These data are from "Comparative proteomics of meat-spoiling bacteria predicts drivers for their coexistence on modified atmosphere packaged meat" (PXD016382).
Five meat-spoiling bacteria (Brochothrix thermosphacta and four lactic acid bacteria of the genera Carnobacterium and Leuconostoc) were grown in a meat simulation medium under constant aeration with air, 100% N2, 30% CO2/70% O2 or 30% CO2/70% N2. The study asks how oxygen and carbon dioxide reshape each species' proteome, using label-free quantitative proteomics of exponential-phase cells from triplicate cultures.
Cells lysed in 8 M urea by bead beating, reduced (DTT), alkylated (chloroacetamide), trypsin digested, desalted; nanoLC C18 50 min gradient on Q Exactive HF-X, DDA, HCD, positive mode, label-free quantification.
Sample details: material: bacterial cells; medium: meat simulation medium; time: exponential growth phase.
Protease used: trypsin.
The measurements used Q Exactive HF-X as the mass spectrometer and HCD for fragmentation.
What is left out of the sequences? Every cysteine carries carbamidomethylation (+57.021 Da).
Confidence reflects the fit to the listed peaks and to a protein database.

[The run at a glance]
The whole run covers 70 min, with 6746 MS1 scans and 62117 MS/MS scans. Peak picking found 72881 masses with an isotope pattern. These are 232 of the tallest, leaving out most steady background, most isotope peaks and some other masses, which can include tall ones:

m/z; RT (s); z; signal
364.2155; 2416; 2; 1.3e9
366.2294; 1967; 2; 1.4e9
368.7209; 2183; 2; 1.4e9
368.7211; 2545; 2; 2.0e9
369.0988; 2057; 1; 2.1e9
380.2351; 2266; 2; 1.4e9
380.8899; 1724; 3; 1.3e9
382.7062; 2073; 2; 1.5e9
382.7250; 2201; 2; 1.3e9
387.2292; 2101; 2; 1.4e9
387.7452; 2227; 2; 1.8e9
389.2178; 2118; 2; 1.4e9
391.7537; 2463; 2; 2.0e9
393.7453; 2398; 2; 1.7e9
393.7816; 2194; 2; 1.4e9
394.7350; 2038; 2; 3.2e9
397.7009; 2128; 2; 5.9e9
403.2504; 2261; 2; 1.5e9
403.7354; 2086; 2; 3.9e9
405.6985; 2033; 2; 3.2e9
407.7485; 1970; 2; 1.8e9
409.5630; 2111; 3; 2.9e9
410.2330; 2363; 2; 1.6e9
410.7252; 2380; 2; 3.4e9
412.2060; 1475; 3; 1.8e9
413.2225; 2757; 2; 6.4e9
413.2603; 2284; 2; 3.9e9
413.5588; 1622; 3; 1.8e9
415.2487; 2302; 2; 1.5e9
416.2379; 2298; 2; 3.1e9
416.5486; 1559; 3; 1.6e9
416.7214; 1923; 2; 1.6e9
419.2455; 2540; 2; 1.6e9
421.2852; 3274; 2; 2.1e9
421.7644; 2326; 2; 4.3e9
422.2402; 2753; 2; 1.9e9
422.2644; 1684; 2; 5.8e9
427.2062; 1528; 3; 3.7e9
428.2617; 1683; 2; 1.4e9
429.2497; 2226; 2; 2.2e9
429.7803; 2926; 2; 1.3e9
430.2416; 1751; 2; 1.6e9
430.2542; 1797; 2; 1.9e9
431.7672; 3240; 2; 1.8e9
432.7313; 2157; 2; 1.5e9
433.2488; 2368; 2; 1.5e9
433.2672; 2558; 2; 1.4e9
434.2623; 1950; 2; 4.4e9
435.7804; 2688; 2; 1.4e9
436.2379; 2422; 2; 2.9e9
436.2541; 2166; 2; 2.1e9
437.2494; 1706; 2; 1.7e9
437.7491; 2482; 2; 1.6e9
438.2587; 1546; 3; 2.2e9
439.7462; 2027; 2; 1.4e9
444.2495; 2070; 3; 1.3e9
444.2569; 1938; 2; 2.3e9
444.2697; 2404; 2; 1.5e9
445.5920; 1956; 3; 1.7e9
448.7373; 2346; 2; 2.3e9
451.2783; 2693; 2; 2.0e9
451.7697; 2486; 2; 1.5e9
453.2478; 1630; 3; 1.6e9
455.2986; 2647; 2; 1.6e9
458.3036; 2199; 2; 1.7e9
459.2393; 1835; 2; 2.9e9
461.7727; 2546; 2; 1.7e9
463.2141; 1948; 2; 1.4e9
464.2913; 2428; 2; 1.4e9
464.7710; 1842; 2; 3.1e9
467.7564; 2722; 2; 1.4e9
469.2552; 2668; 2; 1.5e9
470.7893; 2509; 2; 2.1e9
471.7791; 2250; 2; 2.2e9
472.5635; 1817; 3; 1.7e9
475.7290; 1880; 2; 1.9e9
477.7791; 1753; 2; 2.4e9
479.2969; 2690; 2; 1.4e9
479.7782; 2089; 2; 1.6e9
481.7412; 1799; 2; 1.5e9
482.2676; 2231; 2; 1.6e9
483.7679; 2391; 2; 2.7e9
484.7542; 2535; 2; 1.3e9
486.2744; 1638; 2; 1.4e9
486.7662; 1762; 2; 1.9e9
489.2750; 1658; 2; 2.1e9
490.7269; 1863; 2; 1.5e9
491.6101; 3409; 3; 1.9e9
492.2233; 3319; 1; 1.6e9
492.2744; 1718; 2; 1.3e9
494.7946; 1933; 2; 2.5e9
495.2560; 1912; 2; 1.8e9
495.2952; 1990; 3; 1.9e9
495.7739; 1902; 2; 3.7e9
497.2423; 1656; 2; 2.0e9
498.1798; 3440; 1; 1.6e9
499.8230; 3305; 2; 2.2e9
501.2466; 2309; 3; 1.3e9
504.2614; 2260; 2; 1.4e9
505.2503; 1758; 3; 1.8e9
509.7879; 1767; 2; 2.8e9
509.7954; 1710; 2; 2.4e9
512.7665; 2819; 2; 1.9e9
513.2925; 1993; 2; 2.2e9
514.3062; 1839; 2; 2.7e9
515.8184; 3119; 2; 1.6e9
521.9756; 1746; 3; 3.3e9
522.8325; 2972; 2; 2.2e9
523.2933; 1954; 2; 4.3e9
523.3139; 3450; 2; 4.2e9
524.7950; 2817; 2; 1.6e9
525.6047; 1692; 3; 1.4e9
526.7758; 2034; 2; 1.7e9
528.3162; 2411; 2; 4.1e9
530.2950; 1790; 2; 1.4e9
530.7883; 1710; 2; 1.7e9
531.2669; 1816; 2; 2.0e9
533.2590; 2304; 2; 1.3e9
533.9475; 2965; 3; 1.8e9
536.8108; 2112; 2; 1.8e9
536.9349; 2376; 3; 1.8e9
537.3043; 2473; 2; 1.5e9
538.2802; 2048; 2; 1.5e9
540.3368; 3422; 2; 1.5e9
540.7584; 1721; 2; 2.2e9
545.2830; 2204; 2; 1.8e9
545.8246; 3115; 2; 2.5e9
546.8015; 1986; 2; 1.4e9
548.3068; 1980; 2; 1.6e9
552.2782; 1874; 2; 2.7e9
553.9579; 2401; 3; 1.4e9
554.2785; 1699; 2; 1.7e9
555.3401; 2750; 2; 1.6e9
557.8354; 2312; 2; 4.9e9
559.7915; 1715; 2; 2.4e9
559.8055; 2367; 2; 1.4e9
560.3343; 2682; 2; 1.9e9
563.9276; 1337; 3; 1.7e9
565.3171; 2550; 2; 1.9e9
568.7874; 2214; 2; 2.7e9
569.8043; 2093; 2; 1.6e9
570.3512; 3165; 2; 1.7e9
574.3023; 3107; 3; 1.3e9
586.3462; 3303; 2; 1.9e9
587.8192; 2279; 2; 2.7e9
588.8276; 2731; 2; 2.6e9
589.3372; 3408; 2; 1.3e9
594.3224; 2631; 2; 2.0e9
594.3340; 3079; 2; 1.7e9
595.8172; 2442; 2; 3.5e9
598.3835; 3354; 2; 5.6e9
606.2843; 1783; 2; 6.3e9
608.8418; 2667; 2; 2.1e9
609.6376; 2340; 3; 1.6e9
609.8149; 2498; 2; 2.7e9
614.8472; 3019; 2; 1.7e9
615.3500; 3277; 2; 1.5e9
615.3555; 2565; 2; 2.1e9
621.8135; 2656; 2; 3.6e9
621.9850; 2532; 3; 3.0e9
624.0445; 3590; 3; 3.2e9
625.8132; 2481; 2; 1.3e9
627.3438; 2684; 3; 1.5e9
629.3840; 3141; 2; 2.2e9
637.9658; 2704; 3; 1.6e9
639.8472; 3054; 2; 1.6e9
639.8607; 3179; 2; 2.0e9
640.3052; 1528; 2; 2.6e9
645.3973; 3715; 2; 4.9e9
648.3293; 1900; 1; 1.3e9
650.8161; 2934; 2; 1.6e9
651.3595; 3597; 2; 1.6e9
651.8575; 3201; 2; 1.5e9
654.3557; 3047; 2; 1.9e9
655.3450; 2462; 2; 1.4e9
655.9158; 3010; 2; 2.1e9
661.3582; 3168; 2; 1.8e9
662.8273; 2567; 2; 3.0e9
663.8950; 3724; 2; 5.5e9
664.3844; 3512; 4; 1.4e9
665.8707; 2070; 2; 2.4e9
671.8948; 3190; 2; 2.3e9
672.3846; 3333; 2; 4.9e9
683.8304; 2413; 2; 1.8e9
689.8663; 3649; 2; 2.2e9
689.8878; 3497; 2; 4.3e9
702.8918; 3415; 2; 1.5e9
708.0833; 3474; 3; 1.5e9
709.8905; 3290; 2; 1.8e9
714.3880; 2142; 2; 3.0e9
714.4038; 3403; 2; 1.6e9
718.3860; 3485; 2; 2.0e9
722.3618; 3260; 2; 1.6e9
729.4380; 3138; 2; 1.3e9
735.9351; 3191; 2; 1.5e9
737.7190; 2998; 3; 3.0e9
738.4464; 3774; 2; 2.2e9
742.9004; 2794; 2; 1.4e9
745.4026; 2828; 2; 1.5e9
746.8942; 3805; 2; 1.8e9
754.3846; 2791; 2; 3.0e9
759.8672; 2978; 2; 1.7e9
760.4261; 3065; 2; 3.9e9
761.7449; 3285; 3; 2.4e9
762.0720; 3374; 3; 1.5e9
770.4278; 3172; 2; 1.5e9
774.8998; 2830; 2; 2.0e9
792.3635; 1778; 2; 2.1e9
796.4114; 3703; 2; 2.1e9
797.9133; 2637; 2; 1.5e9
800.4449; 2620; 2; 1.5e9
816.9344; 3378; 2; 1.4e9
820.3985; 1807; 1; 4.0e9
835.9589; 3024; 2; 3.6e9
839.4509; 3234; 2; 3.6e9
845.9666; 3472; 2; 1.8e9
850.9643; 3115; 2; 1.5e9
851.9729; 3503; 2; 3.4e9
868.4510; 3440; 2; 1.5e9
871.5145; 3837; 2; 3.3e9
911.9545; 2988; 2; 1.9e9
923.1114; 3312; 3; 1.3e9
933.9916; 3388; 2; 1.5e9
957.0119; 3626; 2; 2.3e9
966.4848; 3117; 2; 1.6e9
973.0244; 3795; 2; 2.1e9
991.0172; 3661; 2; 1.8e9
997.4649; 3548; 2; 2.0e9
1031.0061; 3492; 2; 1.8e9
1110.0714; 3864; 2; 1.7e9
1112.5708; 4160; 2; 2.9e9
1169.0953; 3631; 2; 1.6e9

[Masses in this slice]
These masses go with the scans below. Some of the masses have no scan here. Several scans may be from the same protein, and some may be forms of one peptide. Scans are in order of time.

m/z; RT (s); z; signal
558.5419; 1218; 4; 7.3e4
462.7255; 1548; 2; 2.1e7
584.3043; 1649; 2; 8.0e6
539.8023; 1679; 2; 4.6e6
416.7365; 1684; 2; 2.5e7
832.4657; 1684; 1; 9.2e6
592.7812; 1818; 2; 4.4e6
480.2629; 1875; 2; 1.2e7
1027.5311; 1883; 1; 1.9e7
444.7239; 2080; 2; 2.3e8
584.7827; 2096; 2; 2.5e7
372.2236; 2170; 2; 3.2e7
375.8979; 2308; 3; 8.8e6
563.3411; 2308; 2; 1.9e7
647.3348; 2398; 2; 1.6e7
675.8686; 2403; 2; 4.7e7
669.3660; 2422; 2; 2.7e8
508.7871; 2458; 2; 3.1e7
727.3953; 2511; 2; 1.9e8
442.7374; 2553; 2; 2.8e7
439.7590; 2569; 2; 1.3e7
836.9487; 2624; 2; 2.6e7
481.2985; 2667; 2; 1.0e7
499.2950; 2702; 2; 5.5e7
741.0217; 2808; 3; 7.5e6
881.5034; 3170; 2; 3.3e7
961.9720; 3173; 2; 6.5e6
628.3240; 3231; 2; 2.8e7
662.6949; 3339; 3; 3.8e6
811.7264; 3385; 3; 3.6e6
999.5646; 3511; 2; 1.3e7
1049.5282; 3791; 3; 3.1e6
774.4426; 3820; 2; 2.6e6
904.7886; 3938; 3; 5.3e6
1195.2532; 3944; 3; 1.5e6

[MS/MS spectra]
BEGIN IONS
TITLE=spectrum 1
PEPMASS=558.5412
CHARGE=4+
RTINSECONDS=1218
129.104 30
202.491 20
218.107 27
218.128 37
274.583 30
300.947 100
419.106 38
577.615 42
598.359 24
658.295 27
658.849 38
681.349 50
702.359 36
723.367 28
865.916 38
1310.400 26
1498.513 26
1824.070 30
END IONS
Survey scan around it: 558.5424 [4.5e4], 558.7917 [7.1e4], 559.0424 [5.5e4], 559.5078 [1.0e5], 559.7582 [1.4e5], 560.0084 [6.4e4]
Potential peptides: unidentified

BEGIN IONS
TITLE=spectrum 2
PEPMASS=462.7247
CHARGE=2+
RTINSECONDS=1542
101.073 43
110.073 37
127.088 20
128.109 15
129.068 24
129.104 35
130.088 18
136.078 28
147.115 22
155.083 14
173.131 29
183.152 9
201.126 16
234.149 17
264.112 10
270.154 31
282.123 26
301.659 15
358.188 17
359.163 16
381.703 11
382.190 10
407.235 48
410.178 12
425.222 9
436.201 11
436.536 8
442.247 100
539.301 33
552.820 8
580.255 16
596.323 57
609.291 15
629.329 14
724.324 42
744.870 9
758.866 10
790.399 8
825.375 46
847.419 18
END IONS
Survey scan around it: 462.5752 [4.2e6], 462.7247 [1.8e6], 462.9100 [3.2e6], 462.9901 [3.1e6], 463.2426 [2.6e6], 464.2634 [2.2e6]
Potential peptides:
1. VTDSDPYK | 99%
Labelled peaks: y1-H2O = 129.10, y1-NH3 = 130.09, imm Y = 136.08, y1 = 147.12, a2 = 173.13, b2 = 201.13, y3 = 407.24, y5 = 609.29, y6 = 724.32, y7 = 825.38

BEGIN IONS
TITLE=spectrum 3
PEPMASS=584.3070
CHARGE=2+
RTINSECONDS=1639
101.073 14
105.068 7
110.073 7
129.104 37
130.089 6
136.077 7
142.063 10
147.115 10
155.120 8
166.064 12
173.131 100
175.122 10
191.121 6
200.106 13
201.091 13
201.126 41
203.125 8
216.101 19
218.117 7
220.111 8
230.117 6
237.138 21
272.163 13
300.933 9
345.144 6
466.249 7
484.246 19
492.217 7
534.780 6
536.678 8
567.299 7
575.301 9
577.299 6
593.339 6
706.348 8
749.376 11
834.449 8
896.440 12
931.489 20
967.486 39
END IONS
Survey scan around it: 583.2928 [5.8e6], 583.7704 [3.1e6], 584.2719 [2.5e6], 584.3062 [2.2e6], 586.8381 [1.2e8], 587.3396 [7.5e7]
Potential peptides:
1. TVAFTKEEKD | 50%
Labelled peaks: a2 = 173.13, b2 = 201.13, b3 = 272.16, y8^2 = 484.25, precursor-H2O^2 = 575.30, y6 = 749.38, y7 = 896.44, y8 = 967.49

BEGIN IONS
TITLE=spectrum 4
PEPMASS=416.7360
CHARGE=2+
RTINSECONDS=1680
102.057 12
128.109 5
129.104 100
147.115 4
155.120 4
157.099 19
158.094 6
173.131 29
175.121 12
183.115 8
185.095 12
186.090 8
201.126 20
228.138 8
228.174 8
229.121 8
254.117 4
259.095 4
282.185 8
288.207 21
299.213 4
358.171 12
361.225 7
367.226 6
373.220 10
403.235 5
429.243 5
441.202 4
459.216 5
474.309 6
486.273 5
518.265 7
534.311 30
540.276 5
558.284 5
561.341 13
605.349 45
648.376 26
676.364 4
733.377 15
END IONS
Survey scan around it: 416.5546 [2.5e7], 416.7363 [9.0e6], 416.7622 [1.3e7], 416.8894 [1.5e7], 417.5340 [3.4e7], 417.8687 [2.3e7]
Potential peptides:
1. SPSSIVSR | 99%
Labelled peaks: a2 = 157.10, y1-NH3 = 158.09, y1 = 175.12, b2 = 185.10, b3-H2O = 254.12, y3 = 361.23, y7^2 = 373.22, y4 = 474.31, y5 = 561.34, y6 = 648.38

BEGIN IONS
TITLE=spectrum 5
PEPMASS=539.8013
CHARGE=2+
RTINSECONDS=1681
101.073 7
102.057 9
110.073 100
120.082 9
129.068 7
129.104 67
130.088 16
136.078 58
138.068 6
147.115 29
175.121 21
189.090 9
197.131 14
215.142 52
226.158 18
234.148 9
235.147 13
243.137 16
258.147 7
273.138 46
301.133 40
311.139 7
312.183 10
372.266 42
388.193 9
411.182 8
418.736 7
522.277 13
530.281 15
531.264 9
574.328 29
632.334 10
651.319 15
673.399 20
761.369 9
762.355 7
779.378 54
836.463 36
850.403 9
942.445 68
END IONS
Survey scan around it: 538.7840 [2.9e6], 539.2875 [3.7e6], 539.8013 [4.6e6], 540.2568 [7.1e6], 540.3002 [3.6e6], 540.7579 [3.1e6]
Potential peptides:
1. EIYVSDPKK | 99%
Labelled peaks: a1 = 102.06, y1-H2O = 129.10, y1-NH3 = 130.09, imm Y = 136.08, y1 = 147.12, a2 = 215.14, y4-H2O^2 = 235.15, b2 = 243.14, y3 = 372.27, b3-H2O = 388.19, y7^2 = 418.74, y5 = 574.33, y6 = 673.40, y7 = 836.46

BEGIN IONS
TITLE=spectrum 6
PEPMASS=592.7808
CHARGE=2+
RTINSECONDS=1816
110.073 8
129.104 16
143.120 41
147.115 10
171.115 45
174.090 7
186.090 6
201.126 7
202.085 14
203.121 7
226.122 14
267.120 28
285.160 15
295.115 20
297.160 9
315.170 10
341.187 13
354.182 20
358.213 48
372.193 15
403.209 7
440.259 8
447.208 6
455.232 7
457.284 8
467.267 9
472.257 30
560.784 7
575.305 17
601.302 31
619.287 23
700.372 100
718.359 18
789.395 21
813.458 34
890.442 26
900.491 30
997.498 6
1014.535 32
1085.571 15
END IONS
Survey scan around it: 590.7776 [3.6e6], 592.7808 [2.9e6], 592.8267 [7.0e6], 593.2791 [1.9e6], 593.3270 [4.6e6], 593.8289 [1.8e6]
Potential peptides:
1. M(ox)FTAVSENNR | 99%
Labelled peaks: a2 = 267.12, b2 = 295.12, y3 = 403.21, precursor-CH4SO^2 = 560.78, y5 = 619.29, y6 = 718.36, y7 = 789.40, y8 = 890.44

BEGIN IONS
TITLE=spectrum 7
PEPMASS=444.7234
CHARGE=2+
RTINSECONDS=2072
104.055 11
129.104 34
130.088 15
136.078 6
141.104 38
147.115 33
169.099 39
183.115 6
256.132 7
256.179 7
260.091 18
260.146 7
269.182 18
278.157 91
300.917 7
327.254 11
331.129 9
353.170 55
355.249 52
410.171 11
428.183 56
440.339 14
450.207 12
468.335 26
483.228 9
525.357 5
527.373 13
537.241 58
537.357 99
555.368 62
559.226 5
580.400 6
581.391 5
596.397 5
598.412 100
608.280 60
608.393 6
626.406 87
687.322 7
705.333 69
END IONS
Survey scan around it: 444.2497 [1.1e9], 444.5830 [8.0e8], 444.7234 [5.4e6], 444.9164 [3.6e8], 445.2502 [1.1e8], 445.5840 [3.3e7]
Potential peptides: not identified

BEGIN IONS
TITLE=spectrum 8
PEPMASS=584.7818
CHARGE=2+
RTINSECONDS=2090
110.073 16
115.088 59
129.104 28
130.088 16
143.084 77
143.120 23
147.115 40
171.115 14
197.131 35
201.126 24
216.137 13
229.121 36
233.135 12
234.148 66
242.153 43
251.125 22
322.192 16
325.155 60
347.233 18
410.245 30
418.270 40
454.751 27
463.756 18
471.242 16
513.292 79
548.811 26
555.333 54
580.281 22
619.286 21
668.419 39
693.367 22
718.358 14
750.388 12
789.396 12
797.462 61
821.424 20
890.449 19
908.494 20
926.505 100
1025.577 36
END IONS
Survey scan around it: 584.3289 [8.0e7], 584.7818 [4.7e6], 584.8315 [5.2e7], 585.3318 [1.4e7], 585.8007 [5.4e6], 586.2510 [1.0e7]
Against scan 6, this peptide measures about 16.00 Da lighter. Shared peaks include scan 6's y5, y6, y7 and y8.
Potential peptides:
1. MFTAVSENNR | 90%
Labelled peaks: a2 = 251.13, y5 = 619.29, y6 = 718.36, y7 = 789.40, y8 = 890.45

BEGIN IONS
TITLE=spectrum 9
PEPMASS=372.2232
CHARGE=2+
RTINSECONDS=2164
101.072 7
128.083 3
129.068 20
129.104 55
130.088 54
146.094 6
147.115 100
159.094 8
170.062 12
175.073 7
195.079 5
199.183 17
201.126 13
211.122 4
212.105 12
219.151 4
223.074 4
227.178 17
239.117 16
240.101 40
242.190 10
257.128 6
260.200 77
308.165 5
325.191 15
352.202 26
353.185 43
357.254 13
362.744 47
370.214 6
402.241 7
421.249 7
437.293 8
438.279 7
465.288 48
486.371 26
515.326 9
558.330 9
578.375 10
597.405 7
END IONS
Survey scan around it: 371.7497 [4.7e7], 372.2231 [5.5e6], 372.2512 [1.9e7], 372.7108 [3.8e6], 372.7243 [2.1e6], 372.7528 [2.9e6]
Potential peptides:
1. DSAIPLK | 25%
Labelled peaks: y1-NH3 = 130.09, y1 = 147.12, a2 = 175.07, y2 = 260.20, y3 = 357.25

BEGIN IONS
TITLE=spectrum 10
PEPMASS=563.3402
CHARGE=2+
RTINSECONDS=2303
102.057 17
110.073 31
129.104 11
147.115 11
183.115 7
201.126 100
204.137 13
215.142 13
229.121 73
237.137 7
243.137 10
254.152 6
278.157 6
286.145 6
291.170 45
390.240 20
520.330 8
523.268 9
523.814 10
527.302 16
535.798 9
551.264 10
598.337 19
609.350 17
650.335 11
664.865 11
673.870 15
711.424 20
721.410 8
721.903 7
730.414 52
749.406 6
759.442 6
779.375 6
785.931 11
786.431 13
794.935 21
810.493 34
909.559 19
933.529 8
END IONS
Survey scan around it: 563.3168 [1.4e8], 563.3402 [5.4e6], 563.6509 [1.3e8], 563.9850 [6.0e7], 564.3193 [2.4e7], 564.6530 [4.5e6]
Potential peptides:
1. GPVILEDVRK | 90%
Labelled peaks: imm E = 102.06, y1-H2O = 129.10, y1 = 147.12, b3 = 254.15, b6 = 609.35, y6 = 759.44

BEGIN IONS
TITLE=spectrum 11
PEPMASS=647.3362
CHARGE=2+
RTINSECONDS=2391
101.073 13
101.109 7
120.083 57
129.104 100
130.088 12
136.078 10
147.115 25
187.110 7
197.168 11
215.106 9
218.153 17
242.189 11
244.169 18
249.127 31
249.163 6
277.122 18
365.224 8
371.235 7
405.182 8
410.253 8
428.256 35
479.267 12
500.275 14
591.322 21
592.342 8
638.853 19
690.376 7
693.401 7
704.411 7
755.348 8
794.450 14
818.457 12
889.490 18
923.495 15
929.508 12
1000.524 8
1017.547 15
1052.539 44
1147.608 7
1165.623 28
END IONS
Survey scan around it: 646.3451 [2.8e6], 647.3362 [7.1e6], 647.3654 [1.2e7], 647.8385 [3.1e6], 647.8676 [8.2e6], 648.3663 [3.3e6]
Potential peptides:
1. FEQANLYPSPK | 99%
Labelled peaks: imm Q = 101.07, imm K = 101.11, imm F = 120.08, y1-H2O = 129.10, y1-NH3 = 130.09, imm Y = 136.08, y1 = 147.12, y2 = 244.17, a2 = 249.13, b2 = 277.12, b3 = 405.18, y4 = 428.26, y9-H2O^2 = 500.28, y5 = 591.32, y6 = 704.41, y7 = 818.46, y8 = 889.49, y9-NH3 = 1000.52, y9 = 1017.55
Apparently also in the isolation window: KLEETTLNFAK [z=2] - y2 = 218.15, b2 = 242.19, y3 = 365.22, b3 = 371.24, y4 = 479.27, y6 = 693.40, y7 = 794.45, y8 = 923.50, b8 = 929.51, y9 = 1052.54, b10 = 1147.61, y10 = 1165.62

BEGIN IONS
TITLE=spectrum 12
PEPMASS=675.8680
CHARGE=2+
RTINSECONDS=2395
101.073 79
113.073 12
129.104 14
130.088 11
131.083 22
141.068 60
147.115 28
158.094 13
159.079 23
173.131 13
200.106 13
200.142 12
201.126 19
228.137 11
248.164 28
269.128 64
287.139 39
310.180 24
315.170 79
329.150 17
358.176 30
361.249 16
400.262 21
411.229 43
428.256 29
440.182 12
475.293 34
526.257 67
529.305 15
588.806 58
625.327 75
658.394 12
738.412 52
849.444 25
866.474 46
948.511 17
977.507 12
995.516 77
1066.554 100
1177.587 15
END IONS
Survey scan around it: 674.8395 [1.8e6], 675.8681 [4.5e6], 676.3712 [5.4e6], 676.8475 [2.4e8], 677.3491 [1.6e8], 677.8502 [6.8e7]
Potential peptides:
1. LSTTSSVEQLASK | 75%
2. LNQENKDKFSK | 10%
Labelled peaks (top candidate): y1-NH3 = 130.09, y1 = 147.12, a2 = 173.13, b2 = 201.13, y4-H2O = 400.26, y5-NH3 = 529.31, y9 = 948.51

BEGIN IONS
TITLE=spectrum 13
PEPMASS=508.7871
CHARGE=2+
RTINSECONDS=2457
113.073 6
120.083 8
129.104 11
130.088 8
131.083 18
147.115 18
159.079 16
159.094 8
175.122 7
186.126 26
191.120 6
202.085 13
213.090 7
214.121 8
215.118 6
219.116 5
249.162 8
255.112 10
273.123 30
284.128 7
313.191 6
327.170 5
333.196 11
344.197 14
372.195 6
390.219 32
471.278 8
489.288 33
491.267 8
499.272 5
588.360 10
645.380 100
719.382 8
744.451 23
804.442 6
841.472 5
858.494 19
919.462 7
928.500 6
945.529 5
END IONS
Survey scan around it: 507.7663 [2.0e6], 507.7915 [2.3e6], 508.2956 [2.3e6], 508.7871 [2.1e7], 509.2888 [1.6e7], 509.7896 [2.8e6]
Potential peptides:
1. ASNVGVVGWK | 99%
Labelled peaks: y1-H2O = 129.10, y1-NH3 = 130.09, a2 = 131.08, y1 = 147.12, b2 = 159.08, imm W = 159.09, int(NV-CO) = 186.13, int(SN) = 202.09, int(NV) = 214.12, b3-H2O = 255.11, b3 = 273.12, int(GVVG) = 313.19, y2 = 333.20, a4 = 344.20, b4 = 372.20, y3 = 390.22, y4-H2O = 471.28, y4 = 489.29, y5 = 588.36, y6 = 645.38, y7 = 744.45, y8-NH3 = 841.47, y8 = 858.49, y9-NH3 = 928.50, y9 = 945.53

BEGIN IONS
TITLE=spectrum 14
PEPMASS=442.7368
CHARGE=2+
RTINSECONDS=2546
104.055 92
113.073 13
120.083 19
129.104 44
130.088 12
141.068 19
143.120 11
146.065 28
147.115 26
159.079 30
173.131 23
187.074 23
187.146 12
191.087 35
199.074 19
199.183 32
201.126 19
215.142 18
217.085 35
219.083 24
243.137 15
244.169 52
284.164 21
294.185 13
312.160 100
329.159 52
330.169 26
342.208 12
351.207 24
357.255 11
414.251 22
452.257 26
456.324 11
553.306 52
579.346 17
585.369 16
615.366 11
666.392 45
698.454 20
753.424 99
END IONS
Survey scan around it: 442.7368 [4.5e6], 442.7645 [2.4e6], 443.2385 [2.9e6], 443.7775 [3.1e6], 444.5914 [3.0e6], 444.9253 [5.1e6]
Potential peptides:
1. MSITTGFK | 99%
Labelled peaks: imm M = 104.06, imm F = 120.08, y1-H2O = 129.10, y1-NH3 = 130.09, y1 = 147.12, a2 = 191.09, b2 = 219.08, y2 = 294.19, y3 = 351.21, y4 = 452.26, y5 = 553.31, y6 = 666.39, y7 = 753.42

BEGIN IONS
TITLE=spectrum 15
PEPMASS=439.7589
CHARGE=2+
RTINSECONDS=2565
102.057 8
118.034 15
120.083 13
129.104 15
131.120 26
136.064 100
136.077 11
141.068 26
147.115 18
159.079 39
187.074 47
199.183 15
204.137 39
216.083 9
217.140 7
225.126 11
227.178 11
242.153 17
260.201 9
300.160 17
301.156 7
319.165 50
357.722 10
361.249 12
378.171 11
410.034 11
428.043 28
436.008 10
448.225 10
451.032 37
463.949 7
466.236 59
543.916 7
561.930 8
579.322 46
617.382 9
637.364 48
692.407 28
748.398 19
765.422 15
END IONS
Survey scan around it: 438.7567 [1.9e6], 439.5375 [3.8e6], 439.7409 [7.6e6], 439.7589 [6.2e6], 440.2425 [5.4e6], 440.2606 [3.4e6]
Potential peptides:
1. LQFETIK | 75%
2. IQFETIK | 20%
Labelled peaks (top candidate): imm E = 102.06, imm F = 120.08, y1-H2O = 129.10, y1 = 147.12, b2-NH3 = 225.13, b2 = 242.15, y2 = 260.20, y3 = 361.25, y5 = 637.36, y6-NH3 = 748.40, y6 = 765.42

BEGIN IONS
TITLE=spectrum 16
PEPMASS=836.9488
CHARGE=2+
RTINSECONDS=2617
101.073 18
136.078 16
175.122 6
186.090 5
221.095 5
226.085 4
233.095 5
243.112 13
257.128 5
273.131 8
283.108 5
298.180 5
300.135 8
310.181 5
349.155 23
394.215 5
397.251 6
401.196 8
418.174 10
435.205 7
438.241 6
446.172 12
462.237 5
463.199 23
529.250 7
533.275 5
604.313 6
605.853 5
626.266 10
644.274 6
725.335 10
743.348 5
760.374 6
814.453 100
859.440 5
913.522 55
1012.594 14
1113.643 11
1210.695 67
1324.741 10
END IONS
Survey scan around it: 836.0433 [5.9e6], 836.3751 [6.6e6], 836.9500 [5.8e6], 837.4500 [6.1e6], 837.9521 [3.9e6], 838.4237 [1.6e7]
Potential peptides:
1. YGQNPTVVPIAATGER | 99%
Labelled peaks: imm Q = 101.07, imm Y = 136.08, y1 = 175.12, int(GQ) = 186.09, b2 = 221.10, int(QN) = 243.11, int(PTV) = 298.18, int(GQN) = 300.14, b3 = 349.16, int(PTVV) = 397.25, a4 = 435.21, b4-NH3 = 446.17, y4 = 462.24, b4 = 463.20, y5 = 533.28, y6 = 604.31, y12^2 = 605.85, b6-NH3 = 644.27, b7-NH3 = 743.35, b7 = 760.37, y8 = 814.45, b8 = 859.44, y9 = 913.52, y10 = 1012.59, y11 = 1113.64, y12 = 1210.70, y13 = 1324.74

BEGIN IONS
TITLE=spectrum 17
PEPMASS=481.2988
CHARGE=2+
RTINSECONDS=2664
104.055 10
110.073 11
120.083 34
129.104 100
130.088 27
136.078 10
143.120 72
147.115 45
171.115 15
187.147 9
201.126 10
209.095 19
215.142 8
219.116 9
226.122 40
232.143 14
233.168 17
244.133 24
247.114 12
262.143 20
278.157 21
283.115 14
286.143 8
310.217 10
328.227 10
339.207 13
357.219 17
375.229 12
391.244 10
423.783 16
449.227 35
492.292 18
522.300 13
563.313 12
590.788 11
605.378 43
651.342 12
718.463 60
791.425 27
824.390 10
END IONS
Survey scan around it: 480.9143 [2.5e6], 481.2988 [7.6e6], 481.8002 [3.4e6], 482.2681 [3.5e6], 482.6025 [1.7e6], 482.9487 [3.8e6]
Potential peptides:
1. DKLLTLMK | 99%
Labelled peaks: imm M = 104.06, y1-H2O = 129.10, y1-NH3 = 130.09, y1 = 147.12, b2-H2O = 226.12, b2 = 244.13, y2 = 278.16, int(LLT-H2O) = 310.22, int(LLT) = 328.23, b3-H2O = 339.21, b3 = 357.22, y3 = 391.24, y7^2 = 423.78, y4 = 492.29, y5 = 605.38, y6 = 718.46
Apparently also in the isolation window: GIDISTLDK [z=2] - b2 = 171.12, y2 = 262.14, b3 = 286.14, y3 = 375.23, y5 = 563.31, y7 = 791.43

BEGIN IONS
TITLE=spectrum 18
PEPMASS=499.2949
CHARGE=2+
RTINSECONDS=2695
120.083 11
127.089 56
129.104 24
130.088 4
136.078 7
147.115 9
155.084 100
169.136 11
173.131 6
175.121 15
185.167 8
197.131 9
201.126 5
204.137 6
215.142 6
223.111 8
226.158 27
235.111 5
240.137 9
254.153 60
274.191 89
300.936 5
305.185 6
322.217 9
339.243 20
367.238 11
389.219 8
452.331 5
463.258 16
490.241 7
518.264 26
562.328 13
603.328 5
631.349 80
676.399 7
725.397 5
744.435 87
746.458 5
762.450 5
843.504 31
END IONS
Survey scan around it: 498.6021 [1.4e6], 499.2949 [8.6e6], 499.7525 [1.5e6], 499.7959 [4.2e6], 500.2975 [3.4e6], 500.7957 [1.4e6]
Potential peptides:
1. GPVILEDVR | 99%
Labelled peaks: a2 = 127.09, b2 = 155.08, int(PV-CO) = 169.14, y1 = 175.12, int(PV) = 197.13, a3 = 226.16, b3 = 254.15, y2 = 274.19, a4 = 339.24, b4 = 367.24, y3 = 389.22, y4 = 518.26, y5 = 631.35, y6 = 744.44, y7 = 843.50

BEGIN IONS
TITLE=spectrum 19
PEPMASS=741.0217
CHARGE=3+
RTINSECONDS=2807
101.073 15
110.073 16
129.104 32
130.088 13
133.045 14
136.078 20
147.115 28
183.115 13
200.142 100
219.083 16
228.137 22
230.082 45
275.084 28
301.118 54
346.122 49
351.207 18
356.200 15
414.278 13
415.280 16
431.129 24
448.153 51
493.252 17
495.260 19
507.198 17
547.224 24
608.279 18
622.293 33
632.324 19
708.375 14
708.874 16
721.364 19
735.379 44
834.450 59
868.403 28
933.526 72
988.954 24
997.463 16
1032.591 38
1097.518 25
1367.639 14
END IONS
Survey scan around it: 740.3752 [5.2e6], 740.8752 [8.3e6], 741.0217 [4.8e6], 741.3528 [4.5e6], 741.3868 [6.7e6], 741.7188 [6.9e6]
Potential peptides:
1. NIQMMHVGSYADEIHSFNK | 70%
2. NLQMMHVGSYADEIHSFNK | 20%
Labelled peaks (top candidate): imm Q = 101.07, imm H = 110.07, y1-H2O = 129.10, y1-NH3 = 130.09, imm Y = 136.08, y1 = 147.12, a2 = 200.14, b2 = 228.14, b3 = 356.20, y4 = 495.26, b11-NH3^2 = 608.28, y5 = 632.32, y17-NH3^2 = 988.95, y17^2 = 997.46, y12 = 1367.64
Apparently also in the isolation window: DNAM(ox)VVVITNMEK [z=2] - b2 = 230.08, b3 = 301.12, b4 = 448.15, b5 = 547.22, y5 = 622.29, y6 = 735.38, y7 = 834.45, y8 = 933.53, y9 = 1032.59

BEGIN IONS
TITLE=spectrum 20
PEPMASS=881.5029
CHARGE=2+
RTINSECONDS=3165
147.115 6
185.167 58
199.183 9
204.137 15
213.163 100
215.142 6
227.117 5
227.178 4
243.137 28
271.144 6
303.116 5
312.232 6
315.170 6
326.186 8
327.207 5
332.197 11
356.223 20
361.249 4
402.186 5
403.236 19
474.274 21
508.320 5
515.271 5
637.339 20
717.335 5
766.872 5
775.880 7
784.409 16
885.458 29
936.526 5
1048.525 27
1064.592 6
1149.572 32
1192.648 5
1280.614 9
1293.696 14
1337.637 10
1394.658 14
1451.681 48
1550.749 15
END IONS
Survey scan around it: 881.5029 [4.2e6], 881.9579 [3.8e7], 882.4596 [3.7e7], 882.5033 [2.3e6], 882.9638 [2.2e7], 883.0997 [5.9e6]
Potential peptides:
1. IEIITQQNSQVFTIK | 99%
Labelled peaks: y1 = 147.12, a2 = 215.14, b2 = 243.14, b3 = 356.22, y3 = 361.25, y7-NH3^2 = 403.24, y4 = 508.32, y8 = 936.53, y9 = 1064.59, y10 = 1192.65, y11 = 1293.70
Apparently also in the isolation window: VLVGGGMTYTFYAAQGK [z=2] - y2 = 204.14, b2 = 213.16, b3 = 312.23, y3 = 332.20, y5 = 474.27, y6 = 637.34, y7 = 784.41, y8 = 885.46, y9 = 1048.53, y10 = 1149.57, y11 = 1280.61, y12 = 1337.64, y13 = 1394.66, y14 = 1451.68, y15 = 1550.75

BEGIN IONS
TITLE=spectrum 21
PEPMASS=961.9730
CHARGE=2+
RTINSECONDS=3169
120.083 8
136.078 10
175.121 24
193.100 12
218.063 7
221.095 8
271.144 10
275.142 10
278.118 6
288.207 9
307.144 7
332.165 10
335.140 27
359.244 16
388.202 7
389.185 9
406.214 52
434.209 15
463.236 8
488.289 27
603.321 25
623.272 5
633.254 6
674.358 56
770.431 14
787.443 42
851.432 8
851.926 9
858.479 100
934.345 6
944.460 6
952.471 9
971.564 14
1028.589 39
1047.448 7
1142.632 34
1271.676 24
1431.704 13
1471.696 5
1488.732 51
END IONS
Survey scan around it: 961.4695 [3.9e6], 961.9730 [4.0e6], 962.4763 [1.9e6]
Potential peptides:
1. GYGGVGCENGIALADEALR via the M+1 peak | 99%
Labelled peaks: imm Y = 136.08, y1 = 175.12, a2 = 193.10, int(GC) = 218.06, b2 = 221.10, int(GGVG) = 271.14, b3 = 278.12, y2 = 288.21, a4 = 307.14, b4 = 335.14, y3 = 359.24, a5 = 406.21, b5 = 434.21, y4 = 488.29, y5 = 603.32, b7-H2O = 633.25, y6 = 674.36, y7 = 787.44, y17^2 = 851.43, y17^2 13C = 851.93, y8 = 858.48, b10-NH3 = 934.35, precursor-H2O^2 = 952.47, y9 = 971.56, y10 = 1028.59, y11 = 1142.63, y12 = 1271.68, y13 = 1431.70, y14-NH3 = 1471.70, y14 = 1488.73

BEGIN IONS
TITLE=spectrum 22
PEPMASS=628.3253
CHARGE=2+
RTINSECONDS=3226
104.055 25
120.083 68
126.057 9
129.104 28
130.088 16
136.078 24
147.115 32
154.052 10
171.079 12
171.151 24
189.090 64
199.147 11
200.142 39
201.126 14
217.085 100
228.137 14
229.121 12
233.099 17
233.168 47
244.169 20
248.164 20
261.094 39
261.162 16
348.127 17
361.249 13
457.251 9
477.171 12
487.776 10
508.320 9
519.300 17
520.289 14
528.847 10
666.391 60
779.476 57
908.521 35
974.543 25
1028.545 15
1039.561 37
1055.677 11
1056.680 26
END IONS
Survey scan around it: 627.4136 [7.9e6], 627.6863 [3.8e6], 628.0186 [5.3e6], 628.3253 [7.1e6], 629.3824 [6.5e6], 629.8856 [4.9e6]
Potential peptides:
1. SEMELGTFLTK | 99%
Labelled peaks: imm M = 104.06, imm F = 120.08, y1-H2O = 129.10, y1-NH3 = 130.09, y1 = 147.12, a2 = 189.09, b2 = 217.09, int(EM-CO) = 233.10, int(FL-CO) = 233.17, y2 = 248.16, int(EM) = 261.09, int(FL) = 261.16, b3 = 348.13, y3 = 361.25, b4 = 477.17, y4 = 508.32, y9^2 = 520.29, y6 = 666.39, y7 = 779.48, y8 = 908.52, y9 = 1039.56

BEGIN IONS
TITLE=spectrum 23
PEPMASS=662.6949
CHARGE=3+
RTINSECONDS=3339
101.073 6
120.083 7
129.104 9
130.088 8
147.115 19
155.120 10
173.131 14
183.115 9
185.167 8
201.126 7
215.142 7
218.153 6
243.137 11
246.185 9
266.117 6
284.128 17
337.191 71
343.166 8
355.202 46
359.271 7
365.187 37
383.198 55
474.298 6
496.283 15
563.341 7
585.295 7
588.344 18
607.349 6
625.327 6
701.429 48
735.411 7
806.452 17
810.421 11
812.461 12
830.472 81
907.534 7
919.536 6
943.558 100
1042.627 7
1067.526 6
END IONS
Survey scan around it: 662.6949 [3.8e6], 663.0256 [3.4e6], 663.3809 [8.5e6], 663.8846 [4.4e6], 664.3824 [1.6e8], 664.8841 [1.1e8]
Potential peptides: not identified

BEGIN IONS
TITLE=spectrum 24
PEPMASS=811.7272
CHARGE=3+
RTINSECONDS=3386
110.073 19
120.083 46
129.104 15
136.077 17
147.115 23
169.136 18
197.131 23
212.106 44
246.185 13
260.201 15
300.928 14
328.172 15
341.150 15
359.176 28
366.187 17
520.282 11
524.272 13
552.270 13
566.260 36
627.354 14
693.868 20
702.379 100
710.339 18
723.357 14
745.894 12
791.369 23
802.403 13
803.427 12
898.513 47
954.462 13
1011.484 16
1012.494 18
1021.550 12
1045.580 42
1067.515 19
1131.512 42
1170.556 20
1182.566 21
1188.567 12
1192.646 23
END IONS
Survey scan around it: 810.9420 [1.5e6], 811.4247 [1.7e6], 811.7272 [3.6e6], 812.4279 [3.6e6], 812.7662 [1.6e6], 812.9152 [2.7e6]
Potential peptides:
1. ADLIHCPFFSLPDQPM(ox)DGEVK via the M+1 peak | 90%
Labelled peaks: imm H = 110.07, imm F = 120.08, y1-H2O = 129.10, y1 = 147.12, y2 = 246.19, int(PDQ) = 341.15, int(LIHC) = 524.27, y10^2 = 566.26, b6 = 710.34, y7 = 791.37, b8 = 954.46, y10-CH4SO = 1067.52, y10 = 1131.51, b10-H2O = 1170.56, b10 = 1188.57

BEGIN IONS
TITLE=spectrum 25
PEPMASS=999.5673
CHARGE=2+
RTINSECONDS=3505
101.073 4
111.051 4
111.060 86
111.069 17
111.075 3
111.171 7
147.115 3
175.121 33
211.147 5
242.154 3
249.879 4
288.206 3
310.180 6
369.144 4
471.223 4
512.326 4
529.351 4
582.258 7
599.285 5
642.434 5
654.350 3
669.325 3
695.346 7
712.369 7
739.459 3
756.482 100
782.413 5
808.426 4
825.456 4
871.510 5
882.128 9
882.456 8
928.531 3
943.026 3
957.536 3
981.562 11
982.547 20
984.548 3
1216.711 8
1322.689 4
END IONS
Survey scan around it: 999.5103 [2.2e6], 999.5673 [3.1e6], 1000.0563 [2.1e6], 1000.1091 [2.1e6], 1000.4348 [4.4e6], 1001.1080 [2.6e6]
Potential peptides: no confident match

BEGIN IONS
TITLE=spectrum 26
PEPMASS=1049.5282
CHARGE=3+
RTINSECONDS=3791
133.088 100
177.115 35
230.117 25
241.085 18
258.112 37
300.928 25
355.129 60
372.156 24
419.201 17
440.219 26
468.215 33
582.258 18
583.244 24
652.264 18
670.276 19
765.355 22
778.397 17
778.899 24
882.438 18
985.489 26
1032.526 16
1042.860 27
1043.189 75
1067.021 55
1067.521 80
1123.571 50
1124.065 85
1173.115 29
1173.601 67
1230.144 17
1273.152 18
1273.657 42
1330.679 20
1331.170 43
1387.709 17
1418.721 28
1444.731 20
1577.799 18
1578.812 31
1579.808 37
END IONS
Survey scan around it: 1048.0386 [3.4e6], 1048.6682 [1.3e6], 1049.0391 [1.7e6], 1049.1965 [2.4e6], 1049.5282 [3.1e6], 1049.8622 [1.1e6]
Potential peptides:
1. QENLDSLVIYGDLEHGGNFSYLTGFVTR via the M+2 peak | 90%
Labelled peaks: a2 = 230.12, b2-NH3 = 241.09, b2 = 258.11, b3-NH3 = 355.13, b3 = 372.16, b4-NH3 = 468.22, b5-H2O = 582.26, b5-NH3 = 583.24, b6-NH3 = 670.28, y14^2 = 778.40, y14^2 13C = 778.90, b8-NH3 = 882.44, y18^2 = 985.49, precursor-H2O^3 = 1042.86, precursor-NH3^3 = 1043.19, y19^2 = 1067.02, y19^2 13C = 1067.52, y20^2 = 1123.57, y20^2 13C = 1124.07, y10-NH3 = 1173.60, y23^2 = 1273.15, y23^2 13C = 1273.66, y24^2 = 1330.68, y24^2 13C = 1331.17, y13 = 1418.72

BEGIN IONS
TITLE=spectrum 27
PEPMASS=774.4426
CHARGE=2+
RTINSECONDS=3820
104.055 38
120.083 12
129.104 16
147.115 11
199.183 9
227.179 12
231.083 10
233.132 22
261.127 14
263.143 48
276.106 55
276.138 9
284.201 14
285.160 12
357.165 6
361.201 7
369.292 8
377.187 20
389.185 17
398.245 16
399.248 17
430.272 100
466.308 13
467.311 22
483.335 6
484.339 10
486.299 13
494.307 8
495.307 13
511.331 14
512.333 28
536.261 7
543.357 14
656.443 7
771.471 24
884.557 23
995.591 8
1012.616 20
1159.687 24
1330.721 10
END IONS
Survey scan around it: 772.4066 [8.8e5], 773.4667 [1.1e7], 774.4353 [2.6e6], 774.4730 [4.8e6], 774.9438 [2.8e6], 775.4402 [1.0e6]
Potential peptides:
1. SGMLFQIDIIPSVK | 99%
Labelled peaks: imm M = 104.06, imm F = 120.08, y1-H2O = 129.10, y1 = 147.12, int(II-CO) = 199.18, int(II) = 227.18, b3 = 276.11, int(FQ) = 276.14, y4 = 430.27, b5 = 536.26, y5 = 543.36, y6 = 656.44, y7 = 771.47, y8 = 884.56, y9-NH3 = 995.59, y9 = 1012.62, y10 = 1159.69

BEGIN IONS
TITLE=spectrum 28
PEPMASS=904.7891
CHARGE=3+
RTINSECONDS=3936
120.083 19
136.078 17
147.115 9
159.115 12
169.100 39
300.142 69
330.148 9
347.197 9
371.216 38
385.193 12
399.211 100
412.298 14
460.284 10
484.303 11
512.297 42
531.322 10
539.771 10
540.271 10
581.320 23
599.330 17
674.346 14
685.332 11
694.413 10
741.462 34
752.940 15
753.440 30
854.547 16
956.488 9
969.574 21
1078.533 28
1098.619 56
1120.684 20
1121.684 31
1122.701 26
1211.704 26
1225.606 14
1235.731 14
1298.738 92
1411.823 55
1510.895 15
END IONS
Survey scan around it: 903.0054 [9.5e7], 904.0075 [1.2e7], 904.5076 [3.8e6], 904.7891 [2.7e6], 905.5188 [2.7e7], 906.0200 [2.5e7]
Potential peptides:
1. KGIIPDGYYDYTVFPLEGFWDSK via the M+2 peak | 60%
Labelled peaks: imm F = 120.08, imm Y = 136.08, y1 = 147.12, b2-NH3 = 169.10, b4 = 412.30, y9^2 = 539.77, y9^2 13C = 540.27, b12-NH3^2 = 685.33, y9 = 1078.53, y10 = 1225.61

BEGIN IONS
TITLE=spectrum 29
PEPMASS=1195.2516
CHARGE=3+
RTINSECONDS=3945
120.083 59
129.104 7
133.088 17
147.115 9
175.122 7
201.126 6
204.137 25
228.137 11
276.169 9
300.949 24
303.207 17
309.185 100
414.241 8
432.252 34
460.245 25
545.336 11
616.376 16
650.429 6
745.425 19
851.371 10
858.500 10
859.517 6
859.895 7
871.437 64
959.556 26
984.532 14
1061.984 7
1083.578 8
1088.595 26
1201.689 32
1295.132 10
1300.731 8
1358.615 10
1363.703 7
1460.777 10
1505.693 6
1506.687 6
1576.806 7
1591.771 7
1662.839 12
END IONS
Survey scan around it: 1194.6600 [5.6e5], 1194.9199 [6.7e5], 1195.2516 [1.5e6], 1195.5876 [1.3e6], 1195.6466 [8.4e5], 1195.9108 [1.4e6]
Potential peptides:
1. TTNNANEIAHYEFGSSLASDCVLETIEAIEVGK via the M+1 peak | 90%
Labelled peaks: imm F = 120.08, y1-H2O = 129.10, y1 = 147.12, int(SL) = 201.13, y2 = 204.14, y3 = 303.21, y4-H2O = 414.24, y4 = 432.25, y5 = 545.34, y6 = 616.38, y7 = 745.43, y8 = 858.50, b16-H2O^2 = 859.90, y9 = 959.56, b20^2 = 1061.98, y10 = 1088.60, y11 = 1201.69, b12 = 1358.62, y13 = 1460.78, b13 = 1505.69, b13 13C = 1506.69, y15 = 1662.84

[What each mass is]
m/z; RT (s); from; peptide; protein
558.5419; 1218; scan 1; unlabelled; -
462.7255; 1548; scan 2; VTDSDPYK; Capsular polysaccharide biosynthesis protein CpsC (A0A2R7ZYW1)
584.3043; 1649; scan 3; TVAFTKEEKD (uncertain); Xaa-Pro aminopeptidase (A0A7Z8G4V0), if the peptide is right
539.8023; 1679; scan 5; EIYVSDPKK; GyrI-like small molecule binding domain-containing protein (A0A7Z8CZ32)
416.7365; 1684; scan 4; SPSSIVSR; Capsular polysaccharide biosynthesis protein CpsC (A0A2R7ZYW1)
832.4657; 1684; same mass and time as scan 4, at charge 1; SPSSIVSR; Capsular polysaccharide biosynthesis protein CpsC (A0A2R7ZYW1)
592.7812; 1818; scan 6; M(ox)FTAVSENNR; Xaa-Pro aminopeptidase (A0A7Z8G4V0)
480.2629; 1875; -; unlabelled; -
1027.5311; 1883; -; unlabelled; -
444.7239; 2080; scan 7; unlabelled; -
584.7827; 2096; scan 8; MFTAVSENNR; Xaa-Pro aminopeptidase (A0A7Z8G4V0)
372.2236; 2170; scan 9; DSAIPLK (only a guess); Xaa-Pro aminopeptidase (A0A7Z8G4V0), if the peptide is right
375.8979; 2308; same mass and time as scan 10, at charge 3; GPVILEDVRK; Capsular polysaccharide biosynthesis protein CpsC (A0A2R7ZYW1)
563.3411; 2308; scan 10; GPVILEDVRK; Capsular polysaccharide biosynthesis protein CpsC (A0A2R7ZYW1)
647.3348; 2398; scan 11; FEQANLYPSPK; Xaa-Pro aminopeptidase (A0A7Z8G4V0)
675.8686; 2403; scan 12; LSTTSSVEQLASK (uncertain); Capsular polysaccharide biosynthesis protein CpsC (A0A2R7ZYW1), if the peptide is right
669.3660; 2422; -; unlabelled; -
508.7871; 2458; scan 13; ASNVGVVGWK; Xaa-Pro aminopeptidase (A0A7Z8G4V0)
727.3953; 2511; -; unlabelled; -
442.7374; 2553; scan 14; MSITTGFK; Xaa-Pro aminopeptidase (A0A7Z8G4V0)
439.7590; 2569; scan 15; LQFETIK (I or L uncertain); GyrI-like small molecule binding domain-containing protein (A0A7Z8CZ32)
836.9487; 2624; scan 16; YGQNPTVVPIAATGER; Xaa-Pro aminopeptidase (A0A7Z8G4V0)
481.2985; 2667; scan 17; DKLLTLMK; Xaa-Pro aminopeptidase (A0A7Z8G4V0)
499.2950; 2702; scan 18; GPVILEDVR; Capsular polysaccharide biosynthesis protein CpsC (A0A2R7ZYW1)
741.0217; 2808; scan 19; NIQMMHVGSYADEIHSFNK (I or L uncertain); GyrI-like small molecule binding domain-containing protein (A0A7Z8CZ32)
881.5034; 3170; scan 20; IEIITQQNSQVFTIK; Capsular polysaccharide biosynthesis protein CpsC (A0A2R7ZYW1)
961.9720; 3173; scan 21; GYGGVGCENGIALADEALR via the M+1 peak; Xaa-Pro aminopeptidase (A0A7Z8G4V0)
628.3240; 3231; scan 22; SEMELGTFLTK; Xaa-Pro aminopeptidase (A0A7Z8G4V0)
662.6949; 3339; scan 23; unlabelled; -
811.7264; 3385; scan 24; ADLIHCPFFSLPDQPM(ox)DGEVK via the M+1 peak; Xaa-Pro aminopeptidase (A0A7Z8G4V0)
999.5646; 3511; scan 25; unlabelled; -
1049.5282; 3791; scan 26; QENLDSLVIYGDLEHGGNFSYLTGFVTR via the M+2 peak; Xaa-Pro aminopeptidase (A0A7Z8G4V0)
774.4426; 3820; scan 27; SGMLFQIDIIPSVK; Xaa-Pro aminopeptidase (A0A7Z8G4V0)
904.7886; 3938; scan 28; KGIIPDGYYDYTVFPLEGFWDSK via the M+2 peak (uncertain); GyrI-like small molecule binding domain-containing protein (A0A7Z8CZ32), if the peptide is right
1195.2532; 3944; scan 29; TTNNANEIAHYEFGSSLASDCVLETIEAIEVGK via the M+1 peak; Xaa-Pro aminopeptidase (A0A7Z8G4V0)

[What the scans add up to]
- Scans 2, 4, 10, 18 and 20: 5 peptides of Capsular polysaccharide biosynthesis protein CpsC (CKN69_01915, A0A2R7ZYW1). These scans cover residues 84-93, 108-130 and 231-238 of its 244 residues. Scan 12 may belong here too.
- Scans 5, 15 and 19: 3 peptides of GyrI-like small molecule binding domain-containing protein (CKN69_07550, A0A7Z8CZ32). These scans cover residues 135-141, 145-163 and 182-190 of its 205 residues. Scan 28 may belong here too.
- Scans 6, 8, 11, 13, 14, 16, 17, 21, 22, 24, 26, 27 and 29: 12 peptides of Xaa-Pro aminopeptidase (CKN69_05465, A0A7Z8G4V0). These scans cover residues 21-56, 89-109, 122-141, 179-249, 257-264 and 359-391 of its 451 residues. Scans 3 and 9 may belong here too.